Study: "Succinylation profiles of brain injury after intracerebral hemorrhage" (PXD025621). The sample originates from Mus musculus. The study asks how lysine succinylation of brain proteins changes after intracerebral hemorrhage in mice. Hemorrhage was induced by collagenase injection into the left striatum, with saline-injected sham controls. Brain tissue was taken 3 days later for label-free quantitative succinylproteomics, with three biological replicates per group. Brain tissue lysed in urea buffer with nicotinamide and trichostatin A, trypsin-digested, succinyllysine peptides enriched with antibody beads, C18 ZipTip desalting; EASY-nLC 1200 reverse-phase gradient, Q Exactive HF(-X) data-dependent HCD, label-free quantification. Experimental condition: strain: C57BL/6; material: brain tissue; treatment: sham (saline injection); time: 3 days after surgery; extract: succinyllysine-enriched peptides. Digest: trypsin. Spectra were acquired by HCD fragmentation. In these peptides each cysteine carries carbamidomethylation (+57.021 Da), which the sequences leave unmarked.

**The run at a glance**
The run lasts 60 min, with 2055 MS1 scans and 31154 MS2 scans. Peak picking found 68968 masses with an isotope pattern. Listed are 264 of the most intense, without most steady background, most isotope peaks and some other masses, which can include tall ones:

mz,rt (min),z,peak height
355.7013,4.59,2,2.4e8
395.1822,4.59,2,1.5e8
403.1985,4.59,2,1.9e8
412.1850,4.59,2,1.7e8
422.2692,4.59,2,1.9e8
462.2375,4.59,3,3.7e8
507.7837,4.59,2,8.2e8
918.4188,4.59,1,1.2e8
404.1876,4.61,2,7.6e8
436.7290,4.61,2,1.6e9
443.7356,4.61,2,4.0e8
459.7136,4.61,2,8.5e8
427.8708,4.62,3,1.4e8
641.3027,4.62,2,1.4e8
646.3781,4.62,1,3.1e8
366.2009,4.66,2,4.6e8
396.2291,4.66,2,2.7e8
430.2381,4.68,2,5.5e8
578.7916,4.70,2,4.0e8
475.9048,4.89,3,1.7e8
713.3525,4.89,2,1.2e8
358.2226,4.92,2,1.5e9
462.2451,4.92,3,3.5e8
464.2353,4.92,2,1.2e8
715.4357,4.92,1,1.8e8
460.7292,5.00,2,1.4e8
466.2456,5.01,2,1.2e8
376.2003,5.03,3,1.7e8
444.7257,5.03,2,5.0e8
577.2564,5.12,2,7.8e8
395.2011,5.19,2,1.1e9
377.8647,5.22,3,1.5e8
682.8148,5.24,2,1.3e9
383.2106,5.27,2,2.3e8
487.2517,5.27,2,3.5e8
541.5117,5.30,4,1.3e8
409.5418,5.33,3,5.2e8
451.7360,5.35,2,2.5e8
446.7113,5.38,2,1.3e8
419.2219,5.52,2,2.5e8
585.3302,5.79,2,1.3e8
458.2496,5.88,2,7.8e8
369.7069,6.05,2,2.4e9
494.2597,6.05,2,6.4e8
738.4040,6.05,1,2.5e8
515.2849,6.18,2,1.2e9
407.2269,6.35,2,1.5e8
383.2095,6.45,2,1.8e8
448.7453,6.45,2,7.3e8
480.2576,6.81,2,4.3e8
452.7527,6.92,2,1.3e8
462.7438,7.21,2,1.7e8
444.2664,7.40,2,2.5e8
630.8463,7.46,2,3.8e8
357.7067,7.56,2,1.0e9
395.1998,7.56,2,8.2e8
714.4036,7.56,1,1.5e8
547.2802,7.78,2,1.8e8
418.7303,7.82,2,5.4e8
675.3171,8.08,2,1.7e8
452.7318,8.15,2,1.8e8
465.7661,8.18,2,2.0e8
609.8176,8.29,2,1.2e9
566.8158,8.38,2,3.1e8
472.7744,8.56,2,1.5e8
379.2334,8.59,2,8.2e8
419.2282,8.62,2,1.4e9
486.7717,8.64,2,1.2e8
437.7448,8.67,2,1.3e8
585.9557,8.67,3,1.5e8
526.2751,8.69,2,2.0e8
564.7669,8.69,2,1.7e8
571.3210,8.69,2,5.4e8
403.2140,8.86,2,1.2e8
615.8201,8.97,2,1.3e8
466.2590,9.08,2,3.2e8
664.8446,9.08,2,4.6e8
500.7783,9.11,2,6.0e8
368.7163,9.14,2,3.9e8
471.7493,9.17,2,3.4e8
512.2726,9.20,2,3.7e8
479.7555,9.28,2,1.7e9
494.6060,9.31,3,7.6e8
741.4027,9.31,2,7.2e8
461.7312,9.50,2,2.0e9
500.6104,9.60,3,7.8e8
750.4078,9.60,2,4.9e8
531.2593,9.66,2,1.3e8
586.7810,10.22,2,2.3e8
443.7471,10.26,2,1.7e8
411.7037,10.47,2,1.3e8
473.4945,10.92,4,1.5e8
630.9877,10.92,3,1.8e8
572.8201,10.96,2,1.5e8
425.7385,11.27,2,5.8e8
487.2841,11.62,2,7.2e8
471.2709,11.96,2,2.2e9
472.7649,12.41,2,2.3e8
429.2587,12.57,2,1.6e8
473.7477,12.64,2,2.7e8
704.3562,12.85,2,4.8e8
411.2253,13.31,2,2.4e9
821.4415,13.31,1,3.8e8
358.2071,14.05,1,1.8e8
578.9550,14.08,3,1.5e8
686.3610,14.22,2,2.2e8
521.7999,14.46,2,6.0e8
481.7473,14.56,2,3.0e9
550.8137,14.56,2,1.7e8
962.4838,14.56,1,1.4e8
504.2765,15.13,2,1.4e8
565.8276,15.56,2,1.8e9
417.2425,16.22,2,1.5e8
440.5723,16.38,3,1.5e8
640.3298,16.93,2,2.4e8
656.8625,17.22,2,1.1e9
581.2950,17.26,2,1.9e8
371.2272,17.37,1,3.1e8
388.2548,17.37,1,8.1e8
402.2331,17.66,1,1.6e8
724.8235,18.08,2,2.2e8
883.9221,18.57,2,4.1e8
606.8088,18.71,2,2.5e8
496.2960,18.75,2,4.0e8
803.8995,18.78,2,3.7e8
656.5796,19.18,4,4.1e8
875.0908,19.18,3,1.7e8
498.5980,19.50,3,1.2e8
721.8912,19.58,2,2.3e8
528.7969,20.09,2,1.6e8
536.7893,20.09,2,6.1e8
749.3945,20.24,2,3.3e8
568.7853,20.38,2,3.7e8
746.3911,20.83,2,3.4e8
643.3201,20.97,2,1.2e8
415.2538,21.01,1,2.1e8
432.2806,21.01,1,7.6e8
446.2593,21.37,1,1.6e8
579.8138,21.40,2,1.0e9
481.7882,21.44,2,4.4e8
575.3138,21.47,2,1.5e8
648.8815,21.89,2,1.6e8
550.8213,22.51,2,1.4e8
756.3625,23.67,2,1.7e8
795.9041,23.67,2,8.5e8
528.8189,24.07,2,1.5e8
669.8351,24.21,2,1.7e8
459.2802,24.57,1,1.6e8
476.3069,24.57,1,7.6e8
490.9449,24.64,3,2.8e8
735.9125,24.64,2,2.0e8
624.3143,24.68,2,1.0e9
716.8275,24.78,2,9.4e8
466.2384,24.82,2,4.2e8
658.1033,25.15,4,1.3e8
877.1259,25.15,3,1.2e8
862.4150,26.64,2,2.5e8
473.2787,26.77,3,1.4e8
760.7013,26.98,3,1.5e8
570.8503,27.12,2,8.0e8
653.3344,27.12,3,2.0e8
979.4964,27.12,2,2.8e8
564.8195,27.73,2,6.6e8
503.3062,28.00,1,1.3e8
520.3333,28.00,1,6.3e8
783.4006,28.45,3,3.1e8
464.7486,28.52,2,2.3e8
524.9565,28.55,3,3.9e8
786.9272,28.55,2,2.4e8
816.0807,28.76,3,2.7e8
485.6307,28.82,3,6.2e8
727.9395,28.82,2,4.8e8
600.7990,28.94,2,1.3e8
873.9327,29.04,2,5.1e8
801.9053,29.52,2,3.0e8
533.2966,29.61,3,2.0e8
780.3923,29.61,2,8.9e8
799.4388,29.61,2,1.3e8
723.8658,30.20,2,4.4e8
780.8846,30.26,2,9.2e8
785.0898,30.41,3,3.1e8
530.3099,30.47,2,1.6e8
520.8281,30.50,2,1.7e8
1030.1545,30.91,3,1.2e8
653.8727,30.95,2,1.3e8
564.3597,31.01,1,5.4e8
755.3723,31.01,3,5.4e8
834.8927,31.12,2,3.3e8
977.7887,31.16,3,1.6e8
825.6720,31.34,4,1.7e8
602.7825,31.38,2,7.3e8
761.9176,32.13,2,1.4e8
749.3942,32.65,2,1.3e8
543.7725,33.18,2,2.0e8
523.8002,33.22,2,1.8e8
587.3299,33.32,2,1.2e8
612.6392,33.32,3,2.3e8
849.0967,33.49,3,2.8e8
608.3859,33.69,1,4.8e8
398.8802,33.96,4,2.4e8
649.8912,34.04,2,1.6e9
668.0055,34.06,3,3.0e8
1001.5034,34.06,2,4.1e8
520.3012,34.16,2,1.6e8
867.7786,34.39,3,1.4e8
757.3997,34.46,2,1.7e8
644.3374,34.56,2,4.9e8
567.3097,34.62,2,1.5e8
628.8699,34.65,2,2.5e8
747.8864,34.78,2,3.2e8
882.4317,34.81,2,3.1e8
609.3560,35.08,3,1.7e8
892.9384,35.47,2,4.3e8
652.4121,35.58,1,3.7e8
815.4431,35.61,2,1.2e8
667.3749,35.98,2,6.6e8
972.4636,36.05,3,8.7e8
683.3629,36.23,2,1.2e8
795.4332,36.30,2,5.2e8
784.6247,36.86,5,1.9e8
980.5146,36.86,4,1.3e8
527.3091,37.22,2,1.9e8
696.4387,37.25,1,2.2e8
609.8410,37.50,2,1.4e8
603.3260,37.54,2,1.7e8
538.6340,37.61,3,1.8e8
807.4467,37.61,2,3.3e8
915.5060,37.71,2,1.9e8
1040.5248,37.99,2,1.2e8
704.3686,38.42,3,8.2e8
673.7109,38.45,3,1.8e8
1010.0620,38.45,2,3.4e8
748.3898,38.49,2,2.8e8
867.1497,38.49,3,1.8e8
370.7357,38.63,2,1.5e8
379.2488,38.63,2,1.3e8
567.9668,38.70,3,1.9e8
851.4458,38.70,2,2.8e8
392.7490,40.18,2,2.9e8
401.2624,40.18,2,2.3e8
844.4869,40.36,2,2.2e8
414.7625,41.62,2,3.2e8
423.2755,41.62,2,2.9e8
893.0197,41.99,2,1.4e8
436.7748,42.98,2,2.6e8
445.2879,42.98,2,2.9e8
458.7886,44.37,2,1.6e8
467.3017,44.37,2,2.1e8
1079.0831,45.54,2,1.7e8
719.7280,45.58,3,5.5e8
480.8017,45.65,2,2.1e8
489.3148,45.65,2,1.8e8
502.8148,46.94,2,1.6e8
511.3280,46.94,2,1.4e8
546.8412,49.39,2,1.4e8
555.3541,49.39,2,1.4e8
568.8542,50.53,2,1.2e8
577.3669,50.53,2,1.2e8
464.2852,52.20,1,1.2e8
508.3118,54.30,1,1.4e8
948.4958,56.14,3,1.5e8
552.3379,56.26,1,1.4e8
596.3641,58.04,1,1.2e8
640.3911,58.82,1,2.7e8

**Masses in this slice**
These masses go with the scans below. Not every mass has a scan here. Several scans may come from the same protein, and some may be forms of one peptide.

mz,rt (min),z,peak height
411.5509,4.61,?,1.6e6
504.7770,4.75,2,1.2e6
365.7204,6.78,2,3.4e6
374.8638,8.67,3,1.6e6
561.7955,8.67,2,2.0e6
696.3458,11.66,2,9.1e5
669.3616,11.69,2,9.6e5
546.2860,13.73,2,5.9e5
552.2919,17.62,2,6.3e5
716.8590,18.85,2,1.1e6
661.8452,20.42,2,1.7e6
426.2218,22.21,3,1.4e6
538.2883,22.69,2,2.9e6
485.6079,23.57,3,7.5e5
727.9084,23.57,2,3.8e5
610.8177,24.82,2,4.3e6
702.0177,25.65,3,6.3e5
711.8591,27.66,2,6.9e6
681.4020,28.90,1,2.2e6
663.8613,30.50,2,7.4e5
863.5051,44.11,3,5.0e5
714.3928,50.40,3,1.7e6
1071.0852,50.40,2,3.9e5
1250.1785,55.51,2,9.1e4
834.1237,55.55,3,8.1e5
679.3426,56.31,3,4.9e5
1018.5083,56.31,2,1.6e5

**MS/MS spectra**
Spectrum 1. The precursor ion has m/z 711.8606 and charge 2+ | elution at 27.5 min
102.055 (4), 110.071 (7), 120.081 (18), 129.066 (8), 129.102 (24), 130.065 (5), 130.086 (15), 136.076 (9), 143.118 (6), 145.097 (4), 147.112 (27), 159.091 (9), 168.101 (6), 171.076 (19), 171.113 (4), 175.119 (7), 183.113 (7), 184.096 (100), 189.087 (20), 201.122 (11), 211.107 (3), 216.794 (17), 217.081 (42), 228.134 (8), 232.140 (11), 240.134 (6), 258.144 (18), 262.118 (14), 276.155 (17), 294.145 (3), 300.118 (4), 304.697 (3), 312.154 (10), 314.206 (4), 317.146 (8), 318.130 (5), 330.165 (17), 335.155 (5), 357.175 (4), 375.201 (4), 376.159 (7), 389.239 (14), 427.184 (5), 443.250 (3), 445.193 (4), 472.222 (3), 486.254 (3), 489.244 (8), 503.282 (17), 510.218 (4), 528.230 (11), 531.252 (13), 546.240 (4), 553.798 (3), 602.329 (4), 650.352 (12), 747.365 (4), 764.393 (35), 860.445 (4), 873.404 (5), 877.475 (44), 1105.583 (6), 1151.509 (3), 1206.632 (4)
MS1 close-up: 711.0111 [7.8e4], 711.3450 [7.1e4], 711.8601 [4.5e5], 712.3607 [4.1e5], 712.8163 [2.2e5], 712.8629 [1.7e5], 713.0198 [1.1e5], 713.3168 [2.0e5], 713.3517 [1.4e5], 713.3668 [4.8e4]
Match: TDTK[+100.0160]LNFNLEK (99%)
Protein: Mitochondrial calcium uniporter regulator 1 (Mcur1, Q9CXD6)
Matched peaks:
- 147.112: y1 +K
- 276.155: y2 +E
- 389.239: y3 +L
- 503.282: y4 +N
- 650.352: y5 +F
- 764.393: y6 +N
- 877.475: y7 +L
- 1105.583: y8 +K[+100.0160]
- 1206.632: y9 +T
- 217.081: b2 +TD
- 318.130: b3 +T
- 546.240: b4 +K[+100.0160]
- 330.165: b5^2 +L
- 129.102: y1-18
- 130.086: y1-17
- 258.144: y2-18
- 486.254: y4-17
- 747.365: y6-17
- 860.445: y7-17
- 300.118: b3-18
- 528.230: b4-18
- 189.087: a2
- 228.134: internal LN
- 262.118: internal NF
- 357.175: internal NLE
- 375.201: internal LNF
- 376.159: internal NFN
- 427.184: internal DTK[+100.0160]-18
- 443.250: internal TK[+100.0160]L
- 445.193: internal DTK[+100.0160]
- 489.244: internal LNFN
- 102.055: imm. E
- 120.081: imm. F

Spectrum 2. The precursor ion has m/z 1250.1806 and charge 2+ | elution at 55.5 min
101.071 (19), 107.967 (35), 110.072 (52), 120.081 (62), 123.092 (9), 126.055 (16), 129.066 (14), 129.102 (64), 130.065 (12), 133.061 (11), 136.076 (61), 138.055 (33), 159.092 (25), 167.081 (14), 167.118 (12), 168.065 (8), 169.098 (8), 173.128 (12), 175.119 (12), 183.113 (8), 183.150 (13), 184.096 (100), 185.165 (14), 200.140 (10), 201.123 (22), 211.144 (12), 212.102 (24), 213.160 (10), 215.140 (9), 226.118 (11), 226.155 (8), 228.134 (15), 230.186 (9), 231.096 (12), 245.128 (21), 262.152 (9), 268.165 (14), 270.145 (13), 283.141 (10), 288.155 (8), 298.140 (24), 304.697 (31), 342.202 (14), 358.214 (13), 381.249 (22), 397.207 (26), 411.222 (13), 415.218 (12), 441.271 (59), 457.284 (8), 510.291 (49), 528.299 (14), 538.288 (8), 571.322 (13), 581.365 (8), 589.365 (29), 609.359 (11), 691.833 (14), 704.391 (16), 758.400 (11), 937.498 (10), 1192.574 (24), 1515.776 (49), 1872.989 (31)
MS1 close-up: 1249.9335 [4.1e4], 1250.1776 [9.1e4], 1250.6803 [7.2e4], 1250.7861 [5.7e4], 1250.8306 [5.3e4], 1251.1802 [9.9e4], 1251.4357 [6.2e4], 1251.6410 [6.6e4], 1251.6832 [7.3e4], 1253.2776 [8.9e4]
Match: VLK[+100.0160]SVPFLPLLGGCVDDTILSR (90%)
Protein: Large ribosomal subunit protein uL10m (Mrpl10, Q3TBW2)
Matched peaks:
- 175.119: y1 +R
- 262.152: y2 +S
- 589.365: y5 +TIL
- 704.391: y6 +D
- 1192.574: y11
- 1515.776: y14 +PLL
- 758.400: y14^2
- 1872.989: y17 +PFL
- 213.160: b2 +VL
- 441.271: b3 +K[+100.0160]
- 528.299: b4 +S
- 245.128: y2-17
- 358.214: y3-17
- 510.291: b4-18
- 609.359: b5-18
- 185.165: a2
- 228.134: internal LGG
- 381.249: internal PLLG
- 397.207: internal K[+100.0160]SV-18
- 415.218: internal K[+100.0160]SV
- 457.284: internal VPFL
- 120.081: imm. F

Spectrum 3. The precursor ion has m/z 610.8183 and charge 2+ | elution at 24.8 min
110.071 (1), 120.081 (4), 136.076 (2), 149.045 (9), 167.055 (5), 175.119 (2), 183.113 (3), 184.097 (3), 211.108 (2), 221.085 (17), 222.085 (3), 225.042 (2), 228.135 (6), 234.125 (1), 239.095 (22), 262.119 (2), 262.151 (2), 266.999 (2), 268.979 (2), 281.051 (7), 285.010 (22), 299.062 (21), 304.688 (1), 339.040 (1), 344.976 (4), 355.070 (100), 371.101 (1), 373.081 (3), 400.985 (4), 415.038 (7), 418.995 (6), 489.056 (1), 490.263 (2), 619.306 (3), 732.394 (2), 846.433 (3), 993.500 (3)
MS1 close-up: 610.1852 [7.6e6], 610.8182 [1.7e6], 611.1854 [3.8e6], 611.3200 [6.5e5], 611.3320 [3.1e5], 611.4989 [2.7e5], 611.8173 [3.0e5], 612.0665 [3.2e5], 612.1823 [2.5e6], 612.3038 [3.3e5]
Match: LNFNLEK[+100.0160]SR (90%)
Protein: Mitochondrial calcium uniporter regulator 1 (Mcur1, Q9CXD6)
Matched peaks:
- 175.119: y1 +R
- 262.151: y2 +S
- 490.263: y3 +K[+100.0160]
- 619.306: y4 +E
- 732.394: y5 +L
- 846.433: y6 +N
- 993.500: y7 +F
- 228.135: b2 +LN
- 211.108: b2-17
- 120.081: imm. F

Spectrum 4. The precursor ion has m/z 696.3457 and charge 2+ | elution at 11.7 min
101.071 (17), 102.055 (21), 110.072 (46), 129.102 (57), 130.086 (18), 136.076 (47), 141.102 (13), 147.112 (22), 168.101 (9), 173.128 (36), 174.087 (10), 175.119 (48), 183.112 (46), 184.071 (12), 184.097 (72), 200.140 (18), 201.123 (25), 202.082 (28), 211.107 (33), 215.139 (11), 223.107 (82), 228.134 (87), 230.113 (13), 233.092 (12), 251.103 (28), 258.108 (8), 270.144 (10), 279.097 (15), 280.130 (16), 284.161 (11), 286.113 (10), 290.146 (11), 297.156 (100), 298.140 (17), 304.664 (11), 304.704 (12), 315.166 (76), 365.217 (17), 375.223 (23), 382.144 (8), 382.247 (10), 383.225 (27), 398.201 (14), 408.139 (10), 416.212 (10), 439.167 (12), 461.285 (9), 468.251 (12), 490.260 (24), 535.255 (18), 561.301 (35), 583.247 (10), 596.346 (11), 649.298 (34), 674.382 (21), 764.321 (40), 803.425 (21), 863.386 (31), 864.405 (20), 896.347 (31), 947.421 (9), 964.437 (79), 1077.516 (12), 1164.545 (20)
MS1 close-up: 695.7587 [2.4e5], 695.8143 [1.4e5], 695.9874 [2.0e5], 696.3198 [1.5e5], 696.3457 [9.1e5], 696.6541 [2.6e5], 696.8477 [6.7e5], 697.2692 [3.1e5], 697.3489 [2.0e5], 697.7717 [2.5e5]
Match: INSITVDNCK[+100.0160]K (99%)
Protein: Adenylyl cyclase-associated protein 1 (Cap1, P40124)
Matched peaks:
- 147.112: y1 +K
- 375.223: y2 +K[+100.0160]
- 535.255: y3 +C
- 649.298: y4 +N
- 764.321: y5 +D
- 863.386: y6 +V
- 964.437: y7 +T
- 1077.516: y8 +I
- 1164.545: y9 +S
- 228.134: b2 +IN
- 315.166: b3 +S
- 129.102: y1-18
- 130.086: y1-17
- 947.421: y7-17
- 211.107: b2-17
- 297.156: b3-18
- 298.140: b3-17
- 200.140: a2
- 416.212: internal NSIT

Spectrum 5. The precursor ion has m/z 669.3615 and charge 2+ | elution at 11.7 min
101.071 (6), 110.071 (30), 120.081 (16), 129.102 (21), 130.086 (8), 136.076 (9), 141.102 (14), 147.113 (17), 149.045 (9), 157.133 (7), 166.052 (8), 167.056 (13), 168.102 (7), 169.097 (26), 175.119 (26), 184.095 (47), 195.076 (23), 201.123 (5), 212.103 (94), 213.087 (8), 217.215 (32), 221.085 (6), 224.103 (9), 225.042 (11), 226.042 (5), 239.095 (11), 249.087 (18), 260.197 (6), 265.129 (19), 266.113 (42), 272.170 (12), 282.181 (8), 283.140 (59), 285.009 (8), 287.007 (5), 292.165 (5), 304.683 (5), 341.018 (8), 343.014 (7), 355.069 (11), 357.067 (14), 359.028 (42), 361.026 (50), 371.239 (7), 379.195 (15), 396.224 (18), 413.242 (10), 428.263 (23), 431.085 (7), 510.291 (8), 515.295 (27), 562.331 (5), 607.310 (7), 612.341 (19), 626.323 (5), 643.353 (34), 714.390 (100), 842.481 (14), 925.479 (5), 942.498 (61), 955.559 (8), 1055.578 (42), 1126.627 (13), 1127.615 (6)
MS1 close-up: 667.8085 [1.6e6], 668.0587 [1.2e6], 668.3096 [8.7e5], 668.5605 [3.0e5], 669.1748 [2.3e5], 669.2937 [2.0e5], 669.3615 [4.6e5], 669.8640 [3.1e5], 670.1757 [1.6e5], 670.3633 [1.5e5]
Match: NPALK[+100.0160]AQSGPVR (99%)
Protein: Adenylyl cyclase-associated protein 1 (Cap1, P40124)
Matched peaks:
- 175.119: y1 +R
- 371.239: y3 +PV
- 428.263: y4 +G
- 515.295: y5 +S
- 643.353: y6 +Q
- 714.390: y7 +A
- 942.498: y8 +K[+100.0160]
- 1055.578: y9 +L
- 1126.627: y10 +A
- 612.341: y11^2 +P
- 212.103: b2 +NP
- 283.140: b3 +A
- 396.224: b4 +L
- 626.323: y6-17
- 925.479: y8-17
- 195.076: b2-17
- 265.129: b3-18
- 266.113: b3-17
- 379.195: b4-17
- 607.310: b5-17
- 141.102: internal PA-28
- 169.097: internal PA
- 282.181: internal PAL
- 413.242: internal ALK[+100.0160]
- 510.291: internal PALK[+100.0160]
- 101.071: imm. Q

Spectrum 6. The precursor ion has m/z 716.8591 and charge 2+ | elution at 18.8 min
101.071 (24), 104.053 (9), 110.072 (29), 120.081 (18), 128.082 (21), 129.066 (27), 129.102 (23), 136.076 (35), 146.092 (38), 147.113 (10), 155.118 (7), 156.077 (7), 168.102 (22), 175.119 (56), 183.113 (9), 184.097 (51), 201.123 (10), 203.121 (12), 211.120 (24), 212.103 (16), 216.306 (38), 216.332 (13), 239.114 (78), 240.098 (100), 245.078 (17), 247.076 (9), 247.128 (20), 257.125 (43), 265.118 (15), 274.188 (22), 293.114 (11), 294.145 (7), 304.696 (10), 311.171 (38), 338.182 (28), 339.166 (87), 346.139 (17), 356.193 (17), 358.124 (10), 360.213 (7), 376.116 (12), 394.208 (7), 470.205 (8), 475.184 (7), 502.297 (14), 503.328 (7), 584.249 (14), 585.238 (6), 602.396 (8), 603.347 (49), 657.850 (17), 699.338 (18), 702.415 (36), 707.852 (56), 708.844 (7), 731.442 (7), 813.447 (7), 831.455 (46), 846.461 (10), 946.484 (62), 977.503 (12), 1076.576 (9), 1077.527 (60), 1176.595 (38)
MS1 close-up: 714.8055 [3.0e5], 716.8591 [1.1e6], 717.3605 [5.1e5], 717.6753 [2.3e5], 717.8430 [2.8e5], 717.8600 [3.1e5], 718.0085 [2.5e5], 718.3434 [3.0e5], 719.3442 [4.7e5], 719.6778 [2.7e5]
Match: QQVMDEVTK[+100.0160]VR (99%)
Protein: Mitochondrial calcium uniporter regulator 1 (Mcur1, Q9CXD6)
Matched peaks:
- 175.119: y1 +R
- 274.188: y2 +V
- 502.297: y3 +K[+100.0160]
- 603.347: y4 +T
- 702.415: y5 +V
- 831.455: y6 +E
- 946.484: y7 +D
- 1077.527: y8 +M
- 1176.595: y9 +V
- 257.125: b2 +QQ
- 356.193: b3 +V
- 813.447: y6-18
- 239.114: b2-18
- 240.098: b2-17
- 338.182: b3-18
- 339.166: b3-17
- 470.205: b4-17
- 584.249: b5-18
- 585.238: b5-17
- 101.071: a1
- 707.852: precursor-18^2
- 183.113: internal VT-18
- 201.123: internal VT
- 245.078: internal DE
- 247.076: internal MD
- 376.116: internal MDE
- 475.184: internal VMDE
- 104.053: imm. M

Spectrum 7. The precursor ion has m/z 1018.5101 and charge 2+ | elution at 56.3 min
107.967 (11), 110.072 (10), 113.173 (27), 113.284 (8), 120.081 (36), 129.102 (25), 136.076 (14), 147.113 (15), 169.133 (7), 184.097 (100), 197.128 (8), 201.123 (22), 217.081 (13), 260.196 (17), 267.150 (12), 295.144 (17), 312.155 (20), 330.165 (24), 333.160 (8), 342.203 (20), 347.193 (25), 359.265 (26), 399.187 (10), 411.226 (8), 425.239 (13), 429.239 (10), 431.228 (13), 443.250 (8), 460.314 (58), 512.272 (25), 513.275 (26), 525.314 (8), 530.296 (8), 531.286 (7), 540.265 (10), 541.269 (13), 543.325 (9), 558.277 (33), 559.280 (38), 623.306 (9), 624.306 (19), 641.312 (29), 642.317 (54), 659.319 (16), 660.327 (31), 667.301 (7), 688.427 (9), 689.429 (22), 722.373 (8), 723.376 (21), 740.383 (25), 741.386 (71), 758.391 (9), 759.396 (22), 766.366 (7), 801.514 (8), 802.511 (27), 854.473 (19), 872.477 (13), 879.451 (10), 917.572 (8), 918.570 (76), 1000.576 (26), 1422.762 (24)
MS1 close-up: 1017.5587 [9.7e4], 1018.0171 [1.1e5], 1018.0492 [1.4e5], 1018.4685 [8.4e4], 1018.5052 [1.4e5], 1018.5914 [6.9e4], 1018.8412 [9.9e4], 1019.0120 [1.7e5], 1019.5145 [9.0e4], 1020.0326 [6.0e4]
Match: FFTSMPVYAIIVANFCR (90%)
Protein: Vesicular glutamate transporter 1 (Slc17a7, Q3TXX4) (or a close relative)
Matched peaks:
- 667.301: y5
- 766.366: y6 +V
- 879.451: y7 +I
- 1422.762: y12
- 295.144: b2 +FF
- 267.150: a2
- 120.081: imm. F
- 136.076: imm. Y

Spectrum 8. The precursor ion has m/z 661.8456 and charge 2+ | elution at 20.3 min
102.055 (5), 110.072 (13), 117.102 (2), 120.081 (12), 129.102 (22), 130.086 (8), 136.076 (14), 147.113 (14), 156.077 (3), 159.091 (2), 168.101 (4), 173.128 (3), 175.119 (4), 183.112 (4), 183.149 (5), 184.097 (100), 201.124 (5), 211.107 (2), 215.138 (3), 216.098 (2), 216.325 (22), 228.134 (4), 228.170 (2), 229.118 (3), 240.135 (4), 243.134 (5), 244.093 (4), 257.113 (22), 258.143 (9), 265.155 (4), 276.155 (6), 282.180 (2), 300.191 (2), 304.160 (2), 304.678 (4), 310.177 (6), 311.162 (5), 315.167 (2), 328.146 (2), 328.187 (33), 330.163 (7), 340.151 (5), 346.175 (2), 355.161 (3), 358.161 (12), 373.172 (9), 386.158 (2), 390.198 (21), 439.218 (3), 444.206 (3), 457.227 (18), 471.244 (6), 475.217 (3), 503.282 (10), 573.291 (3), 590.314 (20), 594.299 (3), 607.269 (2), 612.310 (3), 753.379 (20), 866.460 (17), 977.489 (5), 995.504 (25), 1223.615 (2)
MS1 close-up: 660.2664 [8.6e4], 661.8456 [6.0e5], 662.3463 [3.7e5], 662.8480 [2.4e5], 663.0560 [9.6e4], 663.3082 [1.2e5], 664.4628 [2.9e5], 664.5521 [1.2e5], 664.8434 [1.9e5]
Match: VK[+100.0160]ELYSLNEK (99%)
Protein: Mitochondrial calcium uniporter regulator 1 (Mcur1, Q9CXD6)
Matched peaks:
- 147.113: y1 +K
- 276.155: y2 +E
- 390.198: y3 +N
- 503.282: y4 +L
- 590.314: y5 +S
- 753.379: y6 +Y
- 866.460: y7 +L
- 995.504: y8 +E
- 1223.615: y9 +K[+100.0160]
- 612.310: y9^2
- 328.187: b2 +VK[+100.0160]
- 457.227: b3 +E
- 129.102: y1-18
- 130.086: y1-17
- 258.143: y2-18
- 373.172: y3-17
- 573.291: y5-17
- 977.489: y8-18
- 310.177: b2-18
- 311.162: b2-17
- 439.218: b3-18
- 300.191: a2
- 173.128: internal SL-28
- 183.112: internal SL-18
- 201.124: internal SL
- 215.138: internal EL-28
- 216.098: internal NE-28
- 228.134: internal LN
- 243.134: internal EL
- 244.093: internal NE
- 315.167: internal SLN
- 330.163: internal K[+100.0160]E-28
- 340.151: internal K[+100.0160]E-18
- 358.161: internal K[+100.0160]E
- 444.206: internal SLNE
- 471.244: internal K[+100.0160]EL
- 102.055: imm. E
- 136.076: imm. Y

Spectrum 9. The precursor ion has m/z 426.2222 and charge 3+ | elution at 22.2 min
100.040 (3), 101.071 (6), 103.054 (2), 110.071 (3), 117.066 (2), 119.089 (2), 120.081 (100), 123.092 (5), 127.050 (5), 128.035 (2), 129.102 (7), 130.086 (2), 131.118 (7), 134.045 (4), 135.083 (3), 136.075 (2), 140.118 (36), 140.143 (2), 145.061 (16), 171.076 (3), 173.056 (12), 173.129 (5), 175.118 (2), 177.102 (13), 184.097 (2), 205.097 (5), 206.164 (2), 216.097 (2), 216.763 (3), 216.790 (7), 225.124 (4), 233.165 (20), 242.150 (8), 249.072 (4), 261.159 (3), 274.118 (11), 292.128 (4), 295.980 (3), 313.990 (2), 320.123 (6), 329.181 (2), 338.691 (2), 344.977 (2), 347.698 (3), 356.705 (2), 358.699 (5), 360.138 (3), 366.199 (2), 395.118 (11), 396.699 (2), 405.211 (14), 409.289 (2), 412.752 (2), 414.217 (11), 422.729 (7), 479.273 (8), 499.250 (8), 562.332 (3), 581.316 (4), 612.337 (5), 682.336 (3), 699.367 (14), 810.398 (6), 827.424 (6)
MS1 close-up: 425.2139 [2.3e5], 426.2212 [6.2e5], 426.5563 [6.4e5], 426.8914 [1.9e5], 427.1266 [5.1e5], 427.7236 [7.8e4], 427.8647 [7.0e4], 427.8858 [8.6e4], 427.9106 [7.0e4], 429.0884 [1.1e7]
Match: no confident match

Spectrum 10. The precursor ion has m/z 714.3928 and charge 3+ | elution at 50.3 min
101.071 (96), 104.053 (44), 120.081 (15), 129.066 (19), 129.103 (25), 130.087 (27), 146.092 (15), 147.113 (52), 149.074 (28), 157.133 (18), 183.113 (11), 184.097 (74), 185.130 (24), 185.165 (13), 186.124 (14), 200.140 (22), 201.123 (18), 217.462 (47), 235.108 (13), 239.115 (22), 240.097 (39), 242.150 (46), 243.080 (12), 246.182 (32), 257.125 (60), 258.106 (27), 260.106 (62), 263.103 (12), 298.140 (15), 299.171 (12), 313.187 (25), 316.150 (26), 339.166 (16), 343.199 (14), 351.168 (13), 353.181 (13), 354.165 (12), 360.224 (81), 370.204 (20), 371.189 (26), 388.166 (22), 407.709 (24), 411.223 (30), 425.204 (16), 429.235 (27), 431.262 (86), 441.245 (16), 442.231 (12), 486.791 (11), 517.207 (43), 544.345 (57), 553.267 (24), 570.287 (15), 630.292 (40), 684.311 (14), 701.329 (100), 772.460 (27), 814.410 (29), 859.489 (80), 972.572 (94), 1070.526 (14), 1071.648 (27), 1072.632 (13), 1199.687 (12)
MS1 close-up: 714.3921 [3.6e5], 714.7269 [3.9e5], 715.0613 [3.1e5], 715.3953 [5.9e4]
Match: MQQEIALQQVLSK[+100.0160]IANVK (99%)
Protein: Mitochondrial calcium uniporter regulator 1 (Mcur1, Q9CXD6)
Matched peaks:
- 147.113: y1 +K
- 246.182: y2 +V
- 360.224: y3 +N
- 431.262: y4 +A
- 544.345: y5 +I
- 772.460: y6 +K[+100.0160]
- 859.489: y7 +S
- 972.572: y8 +L
- 486.791: y8^2
- 1071.648: y9 +V
- 260.106: b2 +MQ
- 388.166: b3 +Q
- 517.207: b4 +E
- 630.292: b5 +I
- 701.329: b6 +A
- 814.410: b7 +L
- 1070.526: b9 +QQ
- 129.103: y1-18
- 130.087: y1-17
- 343.199: y3-17
- 243.080: b2-17
- 157.133: internal IA-28
- 183.113: internal LS-18
- 185.130: internal IA
- 201.123: internal LS
- 240.097: internal QE-18
- 242.150: internal LQ
- 257.125: internal QQ
- 258.106: internal QE
- 298.140: internal SK[+100.0160]-18
- 299.171: internal IAN
- 313.187: internal ALQ
- 316.150: internal SK[+100.0160]
- 411.223: internal LSK[+100.0160]-18
- 429.235: internal LSK[+100.0160]
- 441.245: internal ALQQ
- 442.231: internal QEIA
- 101.071: imm. Q
- 104.053: imm. M

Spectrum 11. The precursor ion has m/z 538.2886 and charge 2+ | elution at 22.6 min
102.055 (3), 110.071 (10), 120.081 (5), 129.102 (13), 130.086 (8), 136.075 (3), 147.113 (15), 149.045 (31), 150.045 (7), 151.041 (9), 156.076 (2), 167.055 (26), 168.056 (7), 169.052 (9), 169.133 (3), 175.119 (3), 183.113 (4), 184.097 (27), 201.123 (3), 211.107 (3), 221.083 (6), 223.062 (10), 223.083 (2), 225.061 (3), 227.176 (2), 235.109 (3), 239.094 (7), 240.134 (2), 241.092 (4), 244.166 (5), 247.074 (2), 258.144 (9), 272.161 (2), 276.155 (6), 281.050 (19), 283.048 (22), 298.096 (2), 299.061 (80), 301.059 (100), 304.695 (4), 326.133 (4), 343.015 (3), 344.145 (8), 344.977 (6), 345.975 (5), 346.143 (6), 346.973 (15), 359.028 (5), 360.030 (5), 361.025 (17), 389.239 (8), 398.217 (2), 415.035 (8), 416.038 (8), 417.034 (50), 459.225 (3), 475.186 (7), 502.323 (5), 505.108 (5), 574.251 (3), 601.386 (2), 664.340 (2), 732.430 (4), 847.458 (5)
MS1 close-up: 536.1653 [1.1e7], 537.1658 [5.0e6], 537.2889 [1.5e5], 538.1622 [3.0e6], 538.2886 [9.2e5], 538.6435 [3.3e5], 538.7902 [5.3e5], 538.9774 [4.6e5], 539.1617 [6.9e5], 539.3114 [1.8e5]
Match: K[+100.0160]DMVILEK (90%)
Protein: Mitochondrial calcium uniporter regulator 1 (Mcur1, Q9CXD6) (or a close relative)
Matched peaks:
- 147.113: y1 +K
- 276.155: y2 +E
- 389.239: y3 +L
- 502.323: y4 +I
- 601.386: y5 +V
- 732.430: y6 +M
- 847.458: y7 +D
- 344.145: b2 +K[+100.0160]D
- 475.186: b3 +M
- 574.251: b4 +V
- 129.102: y1-18
- 130.086: y1-17
- 258.144: y2-18
- 326.133: b2-18
- 201.123: a1
- 102.055: imm. E

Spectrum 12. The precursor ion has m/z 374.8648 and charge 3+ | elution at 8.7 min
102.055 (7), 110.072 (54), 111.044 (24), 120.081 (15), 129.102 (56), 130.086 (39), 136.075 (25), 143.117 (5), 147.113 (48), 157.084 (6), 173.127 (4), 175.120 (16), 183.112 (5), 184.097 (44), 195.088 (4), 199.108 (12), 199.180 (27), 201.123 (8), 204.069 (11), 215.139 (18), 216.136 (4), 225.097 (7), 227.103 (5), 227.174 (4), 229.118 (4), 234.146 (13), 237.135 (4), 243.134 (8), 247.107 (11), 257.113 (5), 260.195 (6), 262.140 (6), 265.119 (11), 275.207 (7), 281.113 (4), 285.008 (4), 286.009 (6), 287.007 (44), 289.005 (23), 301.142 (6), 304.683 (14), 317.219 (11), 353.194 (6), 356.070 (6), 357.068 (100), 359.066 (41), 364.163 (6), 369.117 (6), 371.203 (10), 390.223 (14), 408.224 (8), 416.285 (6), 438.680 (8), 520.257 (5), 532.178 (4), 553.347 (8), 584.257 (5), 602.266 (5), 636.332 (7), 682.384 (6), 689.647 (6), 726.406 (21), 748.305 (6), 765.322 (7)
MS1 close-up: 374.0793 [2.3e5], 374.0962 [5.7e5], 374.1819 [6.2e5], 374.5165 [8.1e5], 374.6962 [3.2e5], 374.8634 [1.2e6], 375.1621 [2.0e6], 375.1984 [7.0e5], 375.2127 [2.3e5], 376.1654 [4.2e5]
Match: DK[+100.0160]PEHVGLK (99%)
Protein: Iron-sulfur cluster assembly 1 homolog, mitochondrial (Isca1, Q9D924)
Matched peaks:
- 147.113: y1 +K
- 260.195: y2 +L
- 317.219: y3 +G
- 416.285: y4 +V
- 553.347: y5 +H
- 682.384: y6 +E
- 390.223: y7^2 +P
- 129.102: y1-18
- 130.086: y1-17
- 364.163: internal PEH
- 102.055: imm. E
- 110.072: imm. H

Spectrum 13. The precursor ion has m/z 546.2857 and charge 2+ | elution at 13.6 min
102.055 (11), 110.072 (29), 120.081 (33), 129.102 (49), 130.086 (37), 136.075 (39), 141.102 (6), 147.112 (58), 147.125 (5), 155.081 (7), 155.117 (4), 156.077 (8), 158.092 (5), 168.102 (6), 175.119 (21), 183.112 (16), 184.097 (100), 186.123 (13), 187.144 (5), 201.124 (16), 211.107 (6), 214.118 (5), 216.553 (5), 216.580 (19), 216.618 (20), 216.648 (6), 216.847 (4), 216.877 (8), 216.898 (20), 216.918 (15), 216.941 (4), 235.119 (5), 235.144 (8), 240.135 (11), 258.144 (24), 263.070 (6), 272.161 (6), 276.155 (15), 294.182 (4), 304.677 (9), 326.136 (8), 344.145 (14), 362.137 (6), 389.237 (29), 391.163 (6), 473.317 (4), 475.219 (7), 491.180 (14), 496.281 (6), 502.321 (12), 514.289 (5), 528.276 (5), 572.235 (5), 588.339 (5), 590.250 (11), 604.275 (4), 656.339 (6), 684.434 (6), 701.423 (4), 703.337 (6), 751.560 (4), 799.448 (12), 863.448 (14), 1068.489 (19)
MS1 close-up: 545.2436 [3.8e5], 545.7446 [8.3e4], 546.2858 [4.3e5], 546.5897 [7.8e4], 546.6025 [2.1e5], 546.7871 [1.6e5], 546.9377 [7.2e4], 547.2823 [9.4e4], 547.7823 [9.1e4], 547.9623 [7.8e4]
Compared with scan 11, this peptide measures about 15.99 Da heavier. The peaks in common include that scan's b2, y1, y2, y3 and y4. Shifted by that mass: scan 11's b3 to 491.180, b4 to 590.250, y7 to 863.448.
Match: K[+100.0160]DM[+15.9949]VILEK (99%)
Protein: Mitochondrial calcium uniporter regulator 1 (Mcur1, Q9CXD6) (or a close relative)
Matched peaks:
- 147.112: y1 +K
- 276.155: y2 +E
- 389.237: y3 +L
- 502.321: y4 +I
- 863.448: y7 +DM[+15.9949]V
- 344.145: b2 +K[+100.0160]D
- 491.180: b3 +M[+15.9949]
- 590.250: b4 +V
- 703.337: b5 +I
- 129.102: y1-18
- 130.086: y1-17
- 258.144: y2-18
- 326.136: b2-18
- 572.235: b4-18
- 201.124: a1
- 514.289: precursor-64^2
- 362.137: internal DM[+15.9949]V
- 475.219: internal DM[+15.9949]VI
- 102.055: imm. E

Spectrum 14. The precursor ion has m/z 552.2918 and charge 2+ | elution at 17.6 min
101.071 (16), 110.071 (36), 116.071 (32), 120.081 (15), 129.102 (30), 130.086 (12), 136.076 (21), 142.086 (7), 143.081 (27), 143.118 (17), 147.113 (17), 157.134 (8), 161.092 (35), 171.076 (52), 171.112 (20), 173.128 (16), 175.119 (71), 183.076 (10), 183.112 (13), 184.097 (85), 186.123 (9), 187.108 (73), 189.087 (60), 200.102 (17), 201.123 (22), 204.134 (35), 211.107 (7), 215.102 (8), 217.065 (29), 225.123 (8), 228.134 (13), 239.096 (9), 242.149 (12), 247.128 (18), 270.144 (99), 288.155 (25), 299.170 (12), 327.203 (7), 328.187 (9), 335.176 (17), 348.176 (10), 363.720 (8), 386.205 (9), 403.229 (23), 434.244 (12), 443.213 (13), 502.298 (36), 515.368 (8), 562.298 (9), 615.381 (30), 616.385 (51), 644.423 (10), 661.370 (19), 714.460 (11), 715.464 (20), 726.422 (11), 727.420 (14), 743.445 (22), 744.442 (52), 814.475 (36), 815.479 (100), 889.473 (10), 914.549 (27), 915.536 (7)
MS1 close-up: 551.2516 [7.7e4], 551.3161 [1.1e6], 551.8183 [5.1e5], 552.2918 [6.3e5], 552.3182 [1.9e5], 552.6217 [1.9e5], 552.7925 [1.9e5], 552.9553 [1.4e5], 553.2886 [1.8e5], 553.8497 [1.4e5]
Match: DVK[+100.0160]VQVMGK (90%)
Protein: Adenylyl cyclase-associated protein 1 (Cap1, P40124)
Matched peaks:
- 147.113: y1 +K
- 204.134: y2 +G
- 335.176: y3 +M
- 434.244: y4 +V
- 562.298: y5 +Q
- 661.370: y6 +V
- 889.473: y7 +K[+100.0160]
- 215.102: b2 +DV
- 443.213: b3 +K[+100.0160]
- 129.102: y1-18
- 130.086: y1-17
- 186.123: y2-18
- 187.108: a2
- 101.071: imm. Q

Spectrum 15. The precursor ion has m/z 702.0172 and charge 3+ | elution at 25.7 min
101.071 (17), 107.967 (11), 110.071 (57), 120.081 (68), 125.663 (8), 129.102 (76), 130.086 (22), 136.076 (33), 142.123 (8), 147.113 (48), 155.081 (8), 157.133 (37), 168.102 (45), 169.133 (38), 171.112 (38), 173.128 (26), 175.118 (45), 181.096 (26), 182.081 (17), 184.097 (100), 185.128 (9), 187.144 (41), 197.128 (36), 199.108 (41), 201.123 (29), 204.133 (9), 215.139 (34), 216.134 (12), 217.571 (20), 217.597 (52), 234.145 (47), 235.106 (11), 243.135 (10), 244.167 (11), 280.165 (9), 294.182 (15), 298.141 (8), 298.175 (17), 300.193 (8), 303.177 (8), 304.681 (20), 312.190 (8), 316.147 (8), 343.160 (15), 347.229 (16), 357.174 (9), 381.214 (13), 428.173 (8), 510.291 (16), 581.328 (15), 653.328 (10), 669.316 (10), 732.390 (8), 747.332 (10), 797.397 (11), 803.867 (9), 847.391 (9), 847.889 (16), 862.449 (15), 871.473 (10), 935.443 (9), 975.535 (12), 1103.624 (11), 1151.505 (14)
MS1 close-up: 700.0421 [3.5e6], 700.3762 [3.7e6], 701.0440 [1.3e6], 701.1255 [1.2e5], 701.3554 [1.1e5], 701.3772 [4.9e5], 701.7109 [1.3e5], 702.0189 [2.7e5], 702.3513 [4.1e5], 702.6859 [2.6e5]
Match: VPTISINK[+100.0160]TDGCHAYLSK (99%)
Protein: Adenylyl cyclase-associated protein 1 (Cap1, P40124)
Matched peaks:
- 147.113: y1 +K
- 234.145: y2 +S
- 347.229: y3 +L
- 510.291: y4 +Y
- 581.328: y5 +A
- 935.443: y8 +GCH
- 1151.505: y10 +TD
- 747.332: y12^2 +NK[+100.0160]
- 803.867: y13^2 +I
- 847.391: y14^2 +S
- 197.128: b2 +VP
- 298.175: b3 +T
- 129.102: y1-18
- 130.086: y1-17
- 216.134: y2-18
- 280.165: b3-18
- 169.133: a2
- 294.182: internal PTI-18
- 312.190: internal PTI
- 110.071: imm. H
- 136.076: imm. Y
- 847.889: y14^2+i

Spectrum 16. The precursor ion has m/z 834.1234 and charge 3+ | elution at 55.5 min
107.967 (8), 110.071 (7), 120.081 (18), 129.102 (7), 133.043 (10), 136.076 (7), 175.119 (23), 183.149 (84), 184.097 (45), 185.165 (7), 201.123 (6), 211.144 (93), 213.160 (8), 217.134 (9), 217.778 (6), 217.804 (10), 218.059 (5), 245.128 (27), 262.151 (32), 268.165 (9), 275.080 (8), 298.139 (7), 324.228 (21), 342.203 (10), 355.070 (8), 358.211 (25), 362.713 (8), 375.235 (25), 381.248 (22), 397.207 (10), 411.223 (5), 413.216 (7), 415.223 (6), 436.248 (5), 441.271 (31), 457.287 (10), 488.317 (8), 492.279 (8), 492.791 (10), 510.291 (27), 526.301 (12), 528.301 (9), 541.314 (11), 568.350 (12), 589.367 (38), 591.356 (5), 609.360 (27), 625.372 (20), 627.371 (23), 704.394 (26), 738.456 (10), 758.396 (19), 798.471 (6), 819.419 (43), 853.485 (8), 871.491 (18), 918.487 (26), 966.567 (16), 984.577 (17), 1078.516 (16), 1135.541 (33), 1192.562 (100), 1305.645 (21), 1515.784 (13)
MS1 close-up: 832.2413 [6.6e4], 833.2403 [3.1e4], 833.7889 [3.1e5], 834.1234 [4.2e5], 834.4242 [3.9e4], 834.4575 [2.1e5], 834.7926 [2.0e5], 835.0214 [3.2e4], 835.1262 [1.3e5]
Match: VLK[+100.0160]SVPFLPLLGGCVDDTILSR via the M+1 peak (90%)
Protein: Large ribosomal subunit protein uL10m (Mrpl10, Q3TBW2)
Matched peaks:
- 175.119: y1 +R
- 262.151: y2 +S
- 375.235: y3 +L
- 488.317: y4 +I
- 589.367: y5 +T
- 704.394: y6 +D
- 819.419: y7 +D
- 918.487: y8 +V
- 1078.516: y9 +C
- 1135.541: y10 +G
- 1192.562: y11 +G
- 1305.645: y12 +L
- 1515.784: y14 +PL
- 758.396: y14^2
- 213.160: b2 +VL
- 441.271: b3 +K[+100.0160]
- 528.301: b4 +S
- 627.371: b5 +V
- 362.713: b6^2 +P
- 871.491: b7 +F
- 436.248: b7^2
- 984.577: b8 +L
- 492.791: b8^2
- 541.314: b9^2 +P
- 358.211: y3-17
- 510.291: b4-18
- 609.360: b5-18
- 853.485: b7-18
- 966.567: b8-18
- 185.165: a2
- 183.149: internal LP-28
- 201.123: internal LS
- 211.144: internal LP
- 217.134: internal PF-28
- 218.059: internal GC
- 245.128: internal PF
- 275.080: internal GGC
- 324.228: internal LPL
- 342.203: internal LK[+100.0160]
- 381.248: internal PLLG
- 568.350: internal PFLPL
- 120.081: imm. F
- 133.043: imm. C(cam)

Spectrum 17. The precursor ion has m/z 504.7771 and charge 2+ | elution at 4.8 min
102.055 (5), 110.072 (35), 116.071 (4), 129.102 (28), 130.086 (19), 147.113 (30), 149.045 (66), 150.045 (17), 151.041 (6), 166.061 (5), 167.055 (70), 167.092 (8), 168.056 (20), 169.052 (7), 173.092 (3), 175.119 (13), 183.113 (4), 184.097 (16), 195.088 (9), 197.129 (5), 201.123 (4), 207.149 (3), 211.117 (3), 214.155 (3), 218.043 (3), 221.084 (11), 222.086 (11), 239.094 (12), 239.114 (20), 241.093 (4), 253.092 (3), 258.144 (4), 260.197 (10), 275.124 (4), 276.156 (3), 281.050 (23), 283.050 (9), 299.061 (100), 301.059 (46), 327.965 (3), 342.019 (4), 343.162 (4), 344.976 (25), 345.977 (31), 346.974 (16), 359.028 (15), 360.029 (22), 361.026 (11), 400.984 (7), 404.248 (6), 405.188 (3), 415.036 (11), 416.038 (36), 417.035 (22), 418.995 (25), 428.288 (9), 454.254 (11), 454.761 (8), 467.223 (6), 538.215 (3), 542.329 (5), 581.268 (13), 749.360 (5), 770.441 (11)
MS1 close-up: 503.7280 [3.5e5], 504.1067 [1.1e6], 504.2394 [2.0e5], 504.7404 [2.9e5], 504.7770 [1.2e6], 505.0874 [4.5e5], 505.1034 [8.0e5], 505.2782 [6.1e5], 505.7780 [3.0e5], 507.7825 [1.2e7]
Match: THK[+100.0160]NPALK (99%)
Protein: Adenylyl cyclase-associated protein 1 (Cap1, P40124)
Matched peaks:
- 147.113: y1 +K
- 260.197: y2 +L
- 428.288: y4 +PA
- 542.329: y5 +N
- 770.441: y6 +K[+100.0160]
- 454.254: y7^2 +H
- 239.114: b2 +TH
- 467.223: b3 +K[+100.0160]
- 581.268: b4 +N
- 749.360: b6 +PA
- 129.102: y1-18
- 130.086: y1-17
- 211.117: a2
- 110.072: imm. H

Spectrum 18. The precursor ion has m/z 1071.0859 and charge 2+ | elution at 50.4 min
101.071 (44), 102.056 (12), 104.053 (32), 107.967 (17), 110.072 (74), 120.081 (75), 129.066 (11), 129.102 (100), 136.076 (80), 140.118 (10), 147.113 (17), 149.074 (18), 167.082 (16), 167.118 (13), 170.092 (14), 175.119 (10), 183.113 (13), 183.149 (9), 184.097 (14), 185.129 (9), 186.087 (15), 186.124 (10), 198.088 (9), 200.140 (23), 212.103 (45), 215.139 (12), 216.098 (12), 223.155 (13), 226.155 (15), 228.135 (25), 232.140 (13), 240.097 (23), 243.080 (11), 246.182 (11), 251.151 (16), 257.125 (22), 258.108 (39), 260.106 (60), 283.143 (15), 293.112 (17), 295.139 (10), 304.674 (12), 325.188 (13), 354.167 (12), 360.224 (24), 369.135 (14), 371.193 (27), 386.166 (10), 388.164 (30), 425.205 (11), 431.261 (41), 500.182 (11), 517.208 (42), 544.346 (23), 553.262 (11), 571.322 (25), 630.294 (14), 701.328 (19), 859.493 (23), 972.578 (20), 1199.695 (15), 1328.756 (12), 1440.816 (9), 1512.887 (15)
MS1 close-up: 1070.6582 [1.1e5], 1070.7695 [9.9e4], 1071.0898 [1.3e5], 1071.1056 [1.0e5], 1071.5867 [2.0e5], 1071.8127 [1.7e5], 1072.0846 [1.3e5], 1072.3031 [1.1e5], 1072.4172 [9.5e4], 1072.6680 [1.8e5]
The same neutral mass as scan 10, at another charge and at about the same time. The peaks in common include scan 10's b6, y1, y2, y3, y4, y5, y7 and y8.
Match: MQQEIALQQVLSK[+100.0160]IANVK (99%)
Protein: Mitochondrial calcium uniporter regulator 1 (Mcur1, Q9CXD6)
Matched peaks:
- 147.113: y1 +K
- 246.182: y2 +V
- 360.224: y3 +N
- 431.261: y4 +A
- 544.346: y5 +I
- 859.493: y7 +SK[+100.0160]
- 972.578: y8 +L
- 1199.695: y10 +QV
- 260.106: b2 +MQ
- 388.164: b3 +Q
- 517.208: b4 +E
- 630.294: b5 +I
- 701.328: b6 +A
- 129.102: y1-18
- 243.080: b2-17
- 500.182: b4-17
- 371.193: internal QEI
- 386.166: internal QQE
- 101.071: imm. Q
- 102.056: imm. E
- 104.053: imm. M

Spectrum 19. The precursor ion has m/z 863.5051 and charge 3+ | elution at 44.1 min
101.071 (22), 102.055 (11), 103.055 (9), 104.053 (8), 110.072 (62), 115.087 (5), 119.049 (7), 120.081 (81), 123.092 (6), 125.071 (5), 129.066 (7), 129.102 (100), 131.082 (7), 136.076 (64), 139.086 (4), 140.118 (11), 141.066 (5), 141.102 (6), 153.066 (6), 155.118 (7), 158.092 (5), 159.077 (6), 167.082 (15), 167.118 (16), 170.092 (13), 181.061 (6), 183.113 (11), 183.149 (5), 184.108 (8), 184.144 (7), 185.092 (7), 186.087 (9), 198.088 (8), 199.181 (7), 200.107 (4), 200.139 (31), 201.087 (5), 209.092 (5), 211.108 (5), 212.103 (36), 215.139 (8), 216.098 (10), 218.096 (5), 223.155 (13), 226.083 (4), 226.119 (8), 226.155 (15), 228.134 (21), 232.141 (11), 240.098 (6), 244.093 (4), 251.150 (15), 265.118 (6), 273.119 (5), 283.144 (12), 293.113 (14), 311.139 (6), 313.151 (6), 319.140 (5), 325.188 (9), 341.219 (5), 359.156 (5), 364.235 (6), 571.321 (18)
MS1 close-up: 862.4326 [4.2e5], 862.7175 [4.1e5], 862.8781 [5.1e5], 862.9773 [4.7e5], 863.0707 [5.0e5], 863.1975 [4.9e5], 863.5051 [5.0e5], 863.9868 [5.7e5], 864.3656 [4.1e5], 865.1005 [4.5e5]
Match: TLAERSRPGLVLPAAALGAGRNALGR via the M+1 peak (50%)
Protein: Mitochondrial calcium uniporter regulator 1 (Mcur1, Q9CXD6), if the peptide is right
Matched peaks:
- 232.141: y2 +GR
- 215.139: b2 +TL
- 571.321: b5 +AER
- 158.092: y1-17
- 102.055: imm. E

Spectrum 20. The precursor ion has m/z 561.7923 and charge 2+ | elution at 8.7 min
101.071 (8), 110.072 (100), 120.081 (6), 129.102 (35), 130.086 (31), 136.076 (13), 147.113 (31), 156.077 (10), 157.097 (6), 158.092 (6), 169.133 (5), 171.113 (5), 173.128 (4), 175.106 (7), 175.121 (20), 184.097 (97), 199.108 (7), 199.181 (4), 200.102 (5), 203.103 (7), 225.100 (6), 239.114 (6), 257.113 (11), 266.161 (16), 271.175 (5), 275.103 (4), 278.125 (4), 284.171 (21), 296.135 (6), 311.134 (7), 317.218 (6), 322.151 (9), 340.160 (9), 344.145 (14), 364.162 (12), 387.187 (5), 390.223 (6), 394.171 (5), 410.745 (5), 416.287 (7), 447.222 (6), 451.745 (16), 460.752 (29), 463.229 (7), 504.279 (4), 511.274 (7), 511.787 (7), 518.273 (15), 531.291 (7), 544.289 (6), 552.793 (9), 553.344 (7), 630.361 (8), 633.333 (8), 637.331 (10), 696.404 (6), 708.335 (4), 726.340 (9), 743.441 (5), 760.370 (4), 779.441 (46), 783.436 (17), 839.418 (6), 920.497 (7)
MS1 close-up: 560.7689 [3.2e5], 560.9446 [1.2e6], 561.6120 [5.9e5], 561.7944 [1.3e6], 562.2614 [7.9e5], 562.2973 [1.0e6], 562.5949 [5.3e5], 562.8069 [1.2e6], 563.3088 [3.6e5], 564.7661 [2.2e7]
The same neutral mass as scan 12, in a different charge state and at about the same time. Recurring here: scan 12's y1, y3, y4, y5 and y7^2.
Match: DK[+100.0160]PEHVGLK (99%)
Protein: Iron-sulfur cluster assembly 1 homolog, mitochondrial (Isca1, Q9D924)
Matched peaks:
- 147.113: y1 +K
- 317.218: y3 +GL
- 416.287: y4 +V
- 553.344: y5 +H
- 779.441: y7 +PE
- 390.223: y7^2
- 504.279: y8^2 +K[+100.0160]
- 344.145: b2 +DK[+100.0160]
- 129.102: y1-18
- 130.086: y1-17
- 364.162: internal PEH
- 463.229: internal PEHV
- 633.333: internal PEHVGL
- 110.072: imm. H

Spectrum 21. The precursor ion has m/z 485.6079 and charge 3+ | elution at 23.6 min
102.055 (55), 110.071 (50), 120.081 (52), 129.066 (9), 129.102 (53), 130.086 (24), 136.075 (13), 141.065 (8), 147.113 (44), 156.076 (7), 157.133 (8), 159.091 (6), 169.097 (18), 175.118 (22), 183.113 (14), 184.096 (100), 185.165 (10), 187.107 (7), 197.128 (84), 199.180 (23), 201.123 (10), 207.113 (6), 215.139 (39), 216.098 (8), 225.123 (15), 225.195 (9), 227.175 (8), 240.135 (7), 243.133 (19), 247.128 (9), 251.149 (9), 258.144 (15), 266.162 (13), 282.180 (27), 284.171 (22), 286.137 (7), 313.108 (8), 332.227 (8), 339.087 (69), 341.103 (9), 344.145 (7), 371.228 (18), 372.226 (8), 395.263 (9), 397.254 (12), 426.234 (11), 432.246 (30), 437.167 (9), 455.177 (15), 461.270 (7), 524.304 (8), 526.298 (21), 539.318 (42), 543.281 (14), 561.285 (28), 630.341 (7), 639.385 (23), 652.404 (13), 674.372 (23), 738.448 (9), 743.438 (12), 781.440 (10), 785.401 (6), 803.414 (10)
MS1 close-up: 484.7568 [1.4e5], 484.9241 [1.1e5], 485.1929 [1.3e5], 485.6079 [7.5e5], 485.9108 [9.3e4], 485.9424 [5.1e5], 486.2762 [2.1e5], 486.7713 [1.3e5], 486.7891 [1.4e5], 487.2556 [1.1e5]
Match: KEPALLELEGK[+100.0160]K (99%)
Protein: Adenylyl cyclase-associated protein 1 (Cap1, P40124)
Matched peaks:
- 147.113: y1 +K
- 432.246: y3 +GK[+100.0160]
- 561.285: y4 +E
- 674.372: y5 +L
- 803.414: y6 +E
- 258.144: b2 +KE
- 426.234: b4 +PA
- 539.318: b5 +L
- 652.404: b6 +L
- 781.440: b7 +E
- 129.102: y1-18
- 130.086: y1-17
- 543.281: y4-18
- 785.401: y6-18
- 240.135: b2-18
- 169.097: b3-18^2
- 282.180: internal PAL
- 395.263: internal PALL
- 524.304: internal PALLE
- 102.055: imm. E

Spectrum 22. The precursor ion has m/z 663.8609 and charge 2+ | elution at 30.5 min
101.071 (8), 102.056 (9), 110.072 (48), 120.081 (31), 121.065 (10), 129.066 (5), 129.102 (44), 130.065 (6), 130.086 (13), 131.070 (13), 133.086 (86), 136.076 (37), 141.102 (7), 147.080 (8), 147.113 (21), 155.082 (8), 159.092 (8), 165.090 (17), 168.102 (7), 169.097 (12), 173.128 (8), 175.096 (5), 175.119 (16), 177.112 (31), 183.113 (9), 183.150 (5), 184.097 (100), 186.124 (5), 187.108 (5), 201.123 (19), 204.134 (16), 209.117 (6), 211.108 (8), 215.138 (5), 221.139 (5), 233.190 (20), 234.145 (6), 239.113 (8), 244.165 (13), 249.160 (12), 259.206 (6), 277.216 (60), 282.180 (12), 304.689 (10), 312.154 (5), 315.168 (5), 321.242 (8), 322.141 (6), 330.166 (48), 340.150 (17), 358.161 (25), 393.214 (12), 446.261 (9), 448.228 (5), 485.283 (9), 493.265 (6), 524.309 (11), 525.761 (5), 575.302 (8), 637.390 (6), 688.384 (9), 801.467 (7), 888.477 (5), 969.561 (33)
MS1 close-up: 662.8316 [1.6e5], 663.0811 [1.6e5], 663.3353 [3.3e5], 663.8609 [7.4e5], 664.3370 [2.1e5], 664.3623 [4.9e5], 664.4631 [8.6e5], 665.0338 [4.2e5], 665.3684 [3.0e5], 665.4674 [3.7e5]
Match: K[+100.0160]EPALLELEGK (99%)
Protein: Adenylyl cyclase-associated protein 1 (Cap1, P40124)
Matched peaks:
- 147.113: y1 +K
- 204.134: y2 +G
- 446.261: y4 +LE
- 575.302: y5 +E
- 688.384: y6 +L
- 801.467: y7 +L
- 969.561: y9 +PA
- 485.283: y9^2
- 358.161: b2 +K[+100.0160]E
- 129.102: y1-18
- 130.086: y1-17
- 186.124: y2-18
- 187.108: y2-17
- 315.168: y3-18
- 340.150: b2-18
- 201.123: a1
- 330.166: a2
- 282.180: internal PAL
- 524.309: internal PALLE
- 637.390: internal PALLEL
- 102.056: imm. E

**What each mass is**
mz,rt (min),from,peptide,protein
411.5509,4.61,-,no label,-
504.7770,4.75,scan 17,THK[+100.0160]NPALK,Cap1
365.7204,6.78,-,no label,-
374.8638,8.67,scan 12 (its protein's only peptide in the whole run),DK[+100.0160]PEHVGLK,Isca1 (rests on one peptide)
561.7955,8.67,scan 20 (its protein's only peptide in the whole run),DK[+100.0160]PEHVGLK,Isca1 (rests on one peptide)
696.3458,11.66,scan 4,INSITVDNCK[+100.0160]K,Cap1
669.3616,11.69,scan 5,NPALK[+100.0160]AQSGPVR,Cap1
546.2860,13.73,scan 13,K[+100.0160]DM[+15.9949]VILEK,Mcur1 (or a close relative)
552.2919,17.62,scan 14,DVK[+100.0160]VQVMGK,Cap1
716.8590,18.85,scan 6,QQVMDEVTK[+100.0160]VR,Mcur1
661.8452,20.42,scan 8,VK[+100.0160]ELYSLNEK,Mcur1
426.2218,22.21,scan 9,no label,-
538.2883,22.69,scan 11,K[+100.0160]DMVILEK,Mcur1 (or a close relative)
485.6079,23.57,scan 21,KEPALLELEGK[+100.0160]K,Cap1
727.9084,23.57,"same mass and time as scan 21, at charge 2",KEPALLELEGK[+100.0160]K,Cap1
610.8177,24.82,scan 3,LNFNLEK[+100.0160]SR,Mcur1
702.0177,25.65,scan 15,VPTISINK[+100.0160]TDGCHAYLSK,Cap1
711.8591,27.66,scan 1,TDTK[+100.0160]LNFNLEK,Mcur1
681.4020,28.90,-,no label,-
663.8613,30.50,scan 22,K[+100.0160]EPALLELEGK,Cap1
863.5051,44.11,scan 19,TLAERSRPGLVLPAAALGAGRNALGR via the M+1 peak (only a guess),"Mcur1, if the peptide is right"
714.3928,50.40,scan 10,MQQEIALQQVLSK[+100.0160]IANVK,Mcur1
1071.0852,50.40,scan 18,MQQEIALQQVLSK[+100.0160]IANVK,Mcur1
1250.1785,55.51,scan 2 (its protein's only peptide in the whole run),VLK[+100.0160]SVPFLPLLGGCVDDTILSR,Mrpl10 (rests on one peptide)
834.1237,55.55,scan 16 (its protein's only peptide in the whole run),VLK[+100.0160]SVPFLPLLGGCVDDTILSR via the M+1 peak,Mrpl10 (rests on one peptide)
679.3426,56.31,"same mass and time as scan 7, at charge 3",FFTSMPVYAIIVANFCR,Slc17a7 (or a close relative)
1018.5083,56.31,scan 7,FFTSMPVYAIIVANFCR,Slc17a7 (or a close relative)

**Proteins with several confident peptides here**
- Scans 1, 3, 6, 8, 10, 11, 13 and 18: 6 peptides of Mitochondrial calcium uniporter regulator 1 (Mcur1, Q9CXD6). These scans cover residues 192-217 and 239-272 of its 340 residues. 1 of the peptides could also come from a close relative. Scan 19 may belong here too.
- Scans 4, 5, 14, 15, 17, 21 and 22: 7 peptides of Adenylyl cyclase-associated protein 1 (Cap1, P40124). These scans cover residues 279-293, 316-327, 366-376 and 395-421 of its 474 residues.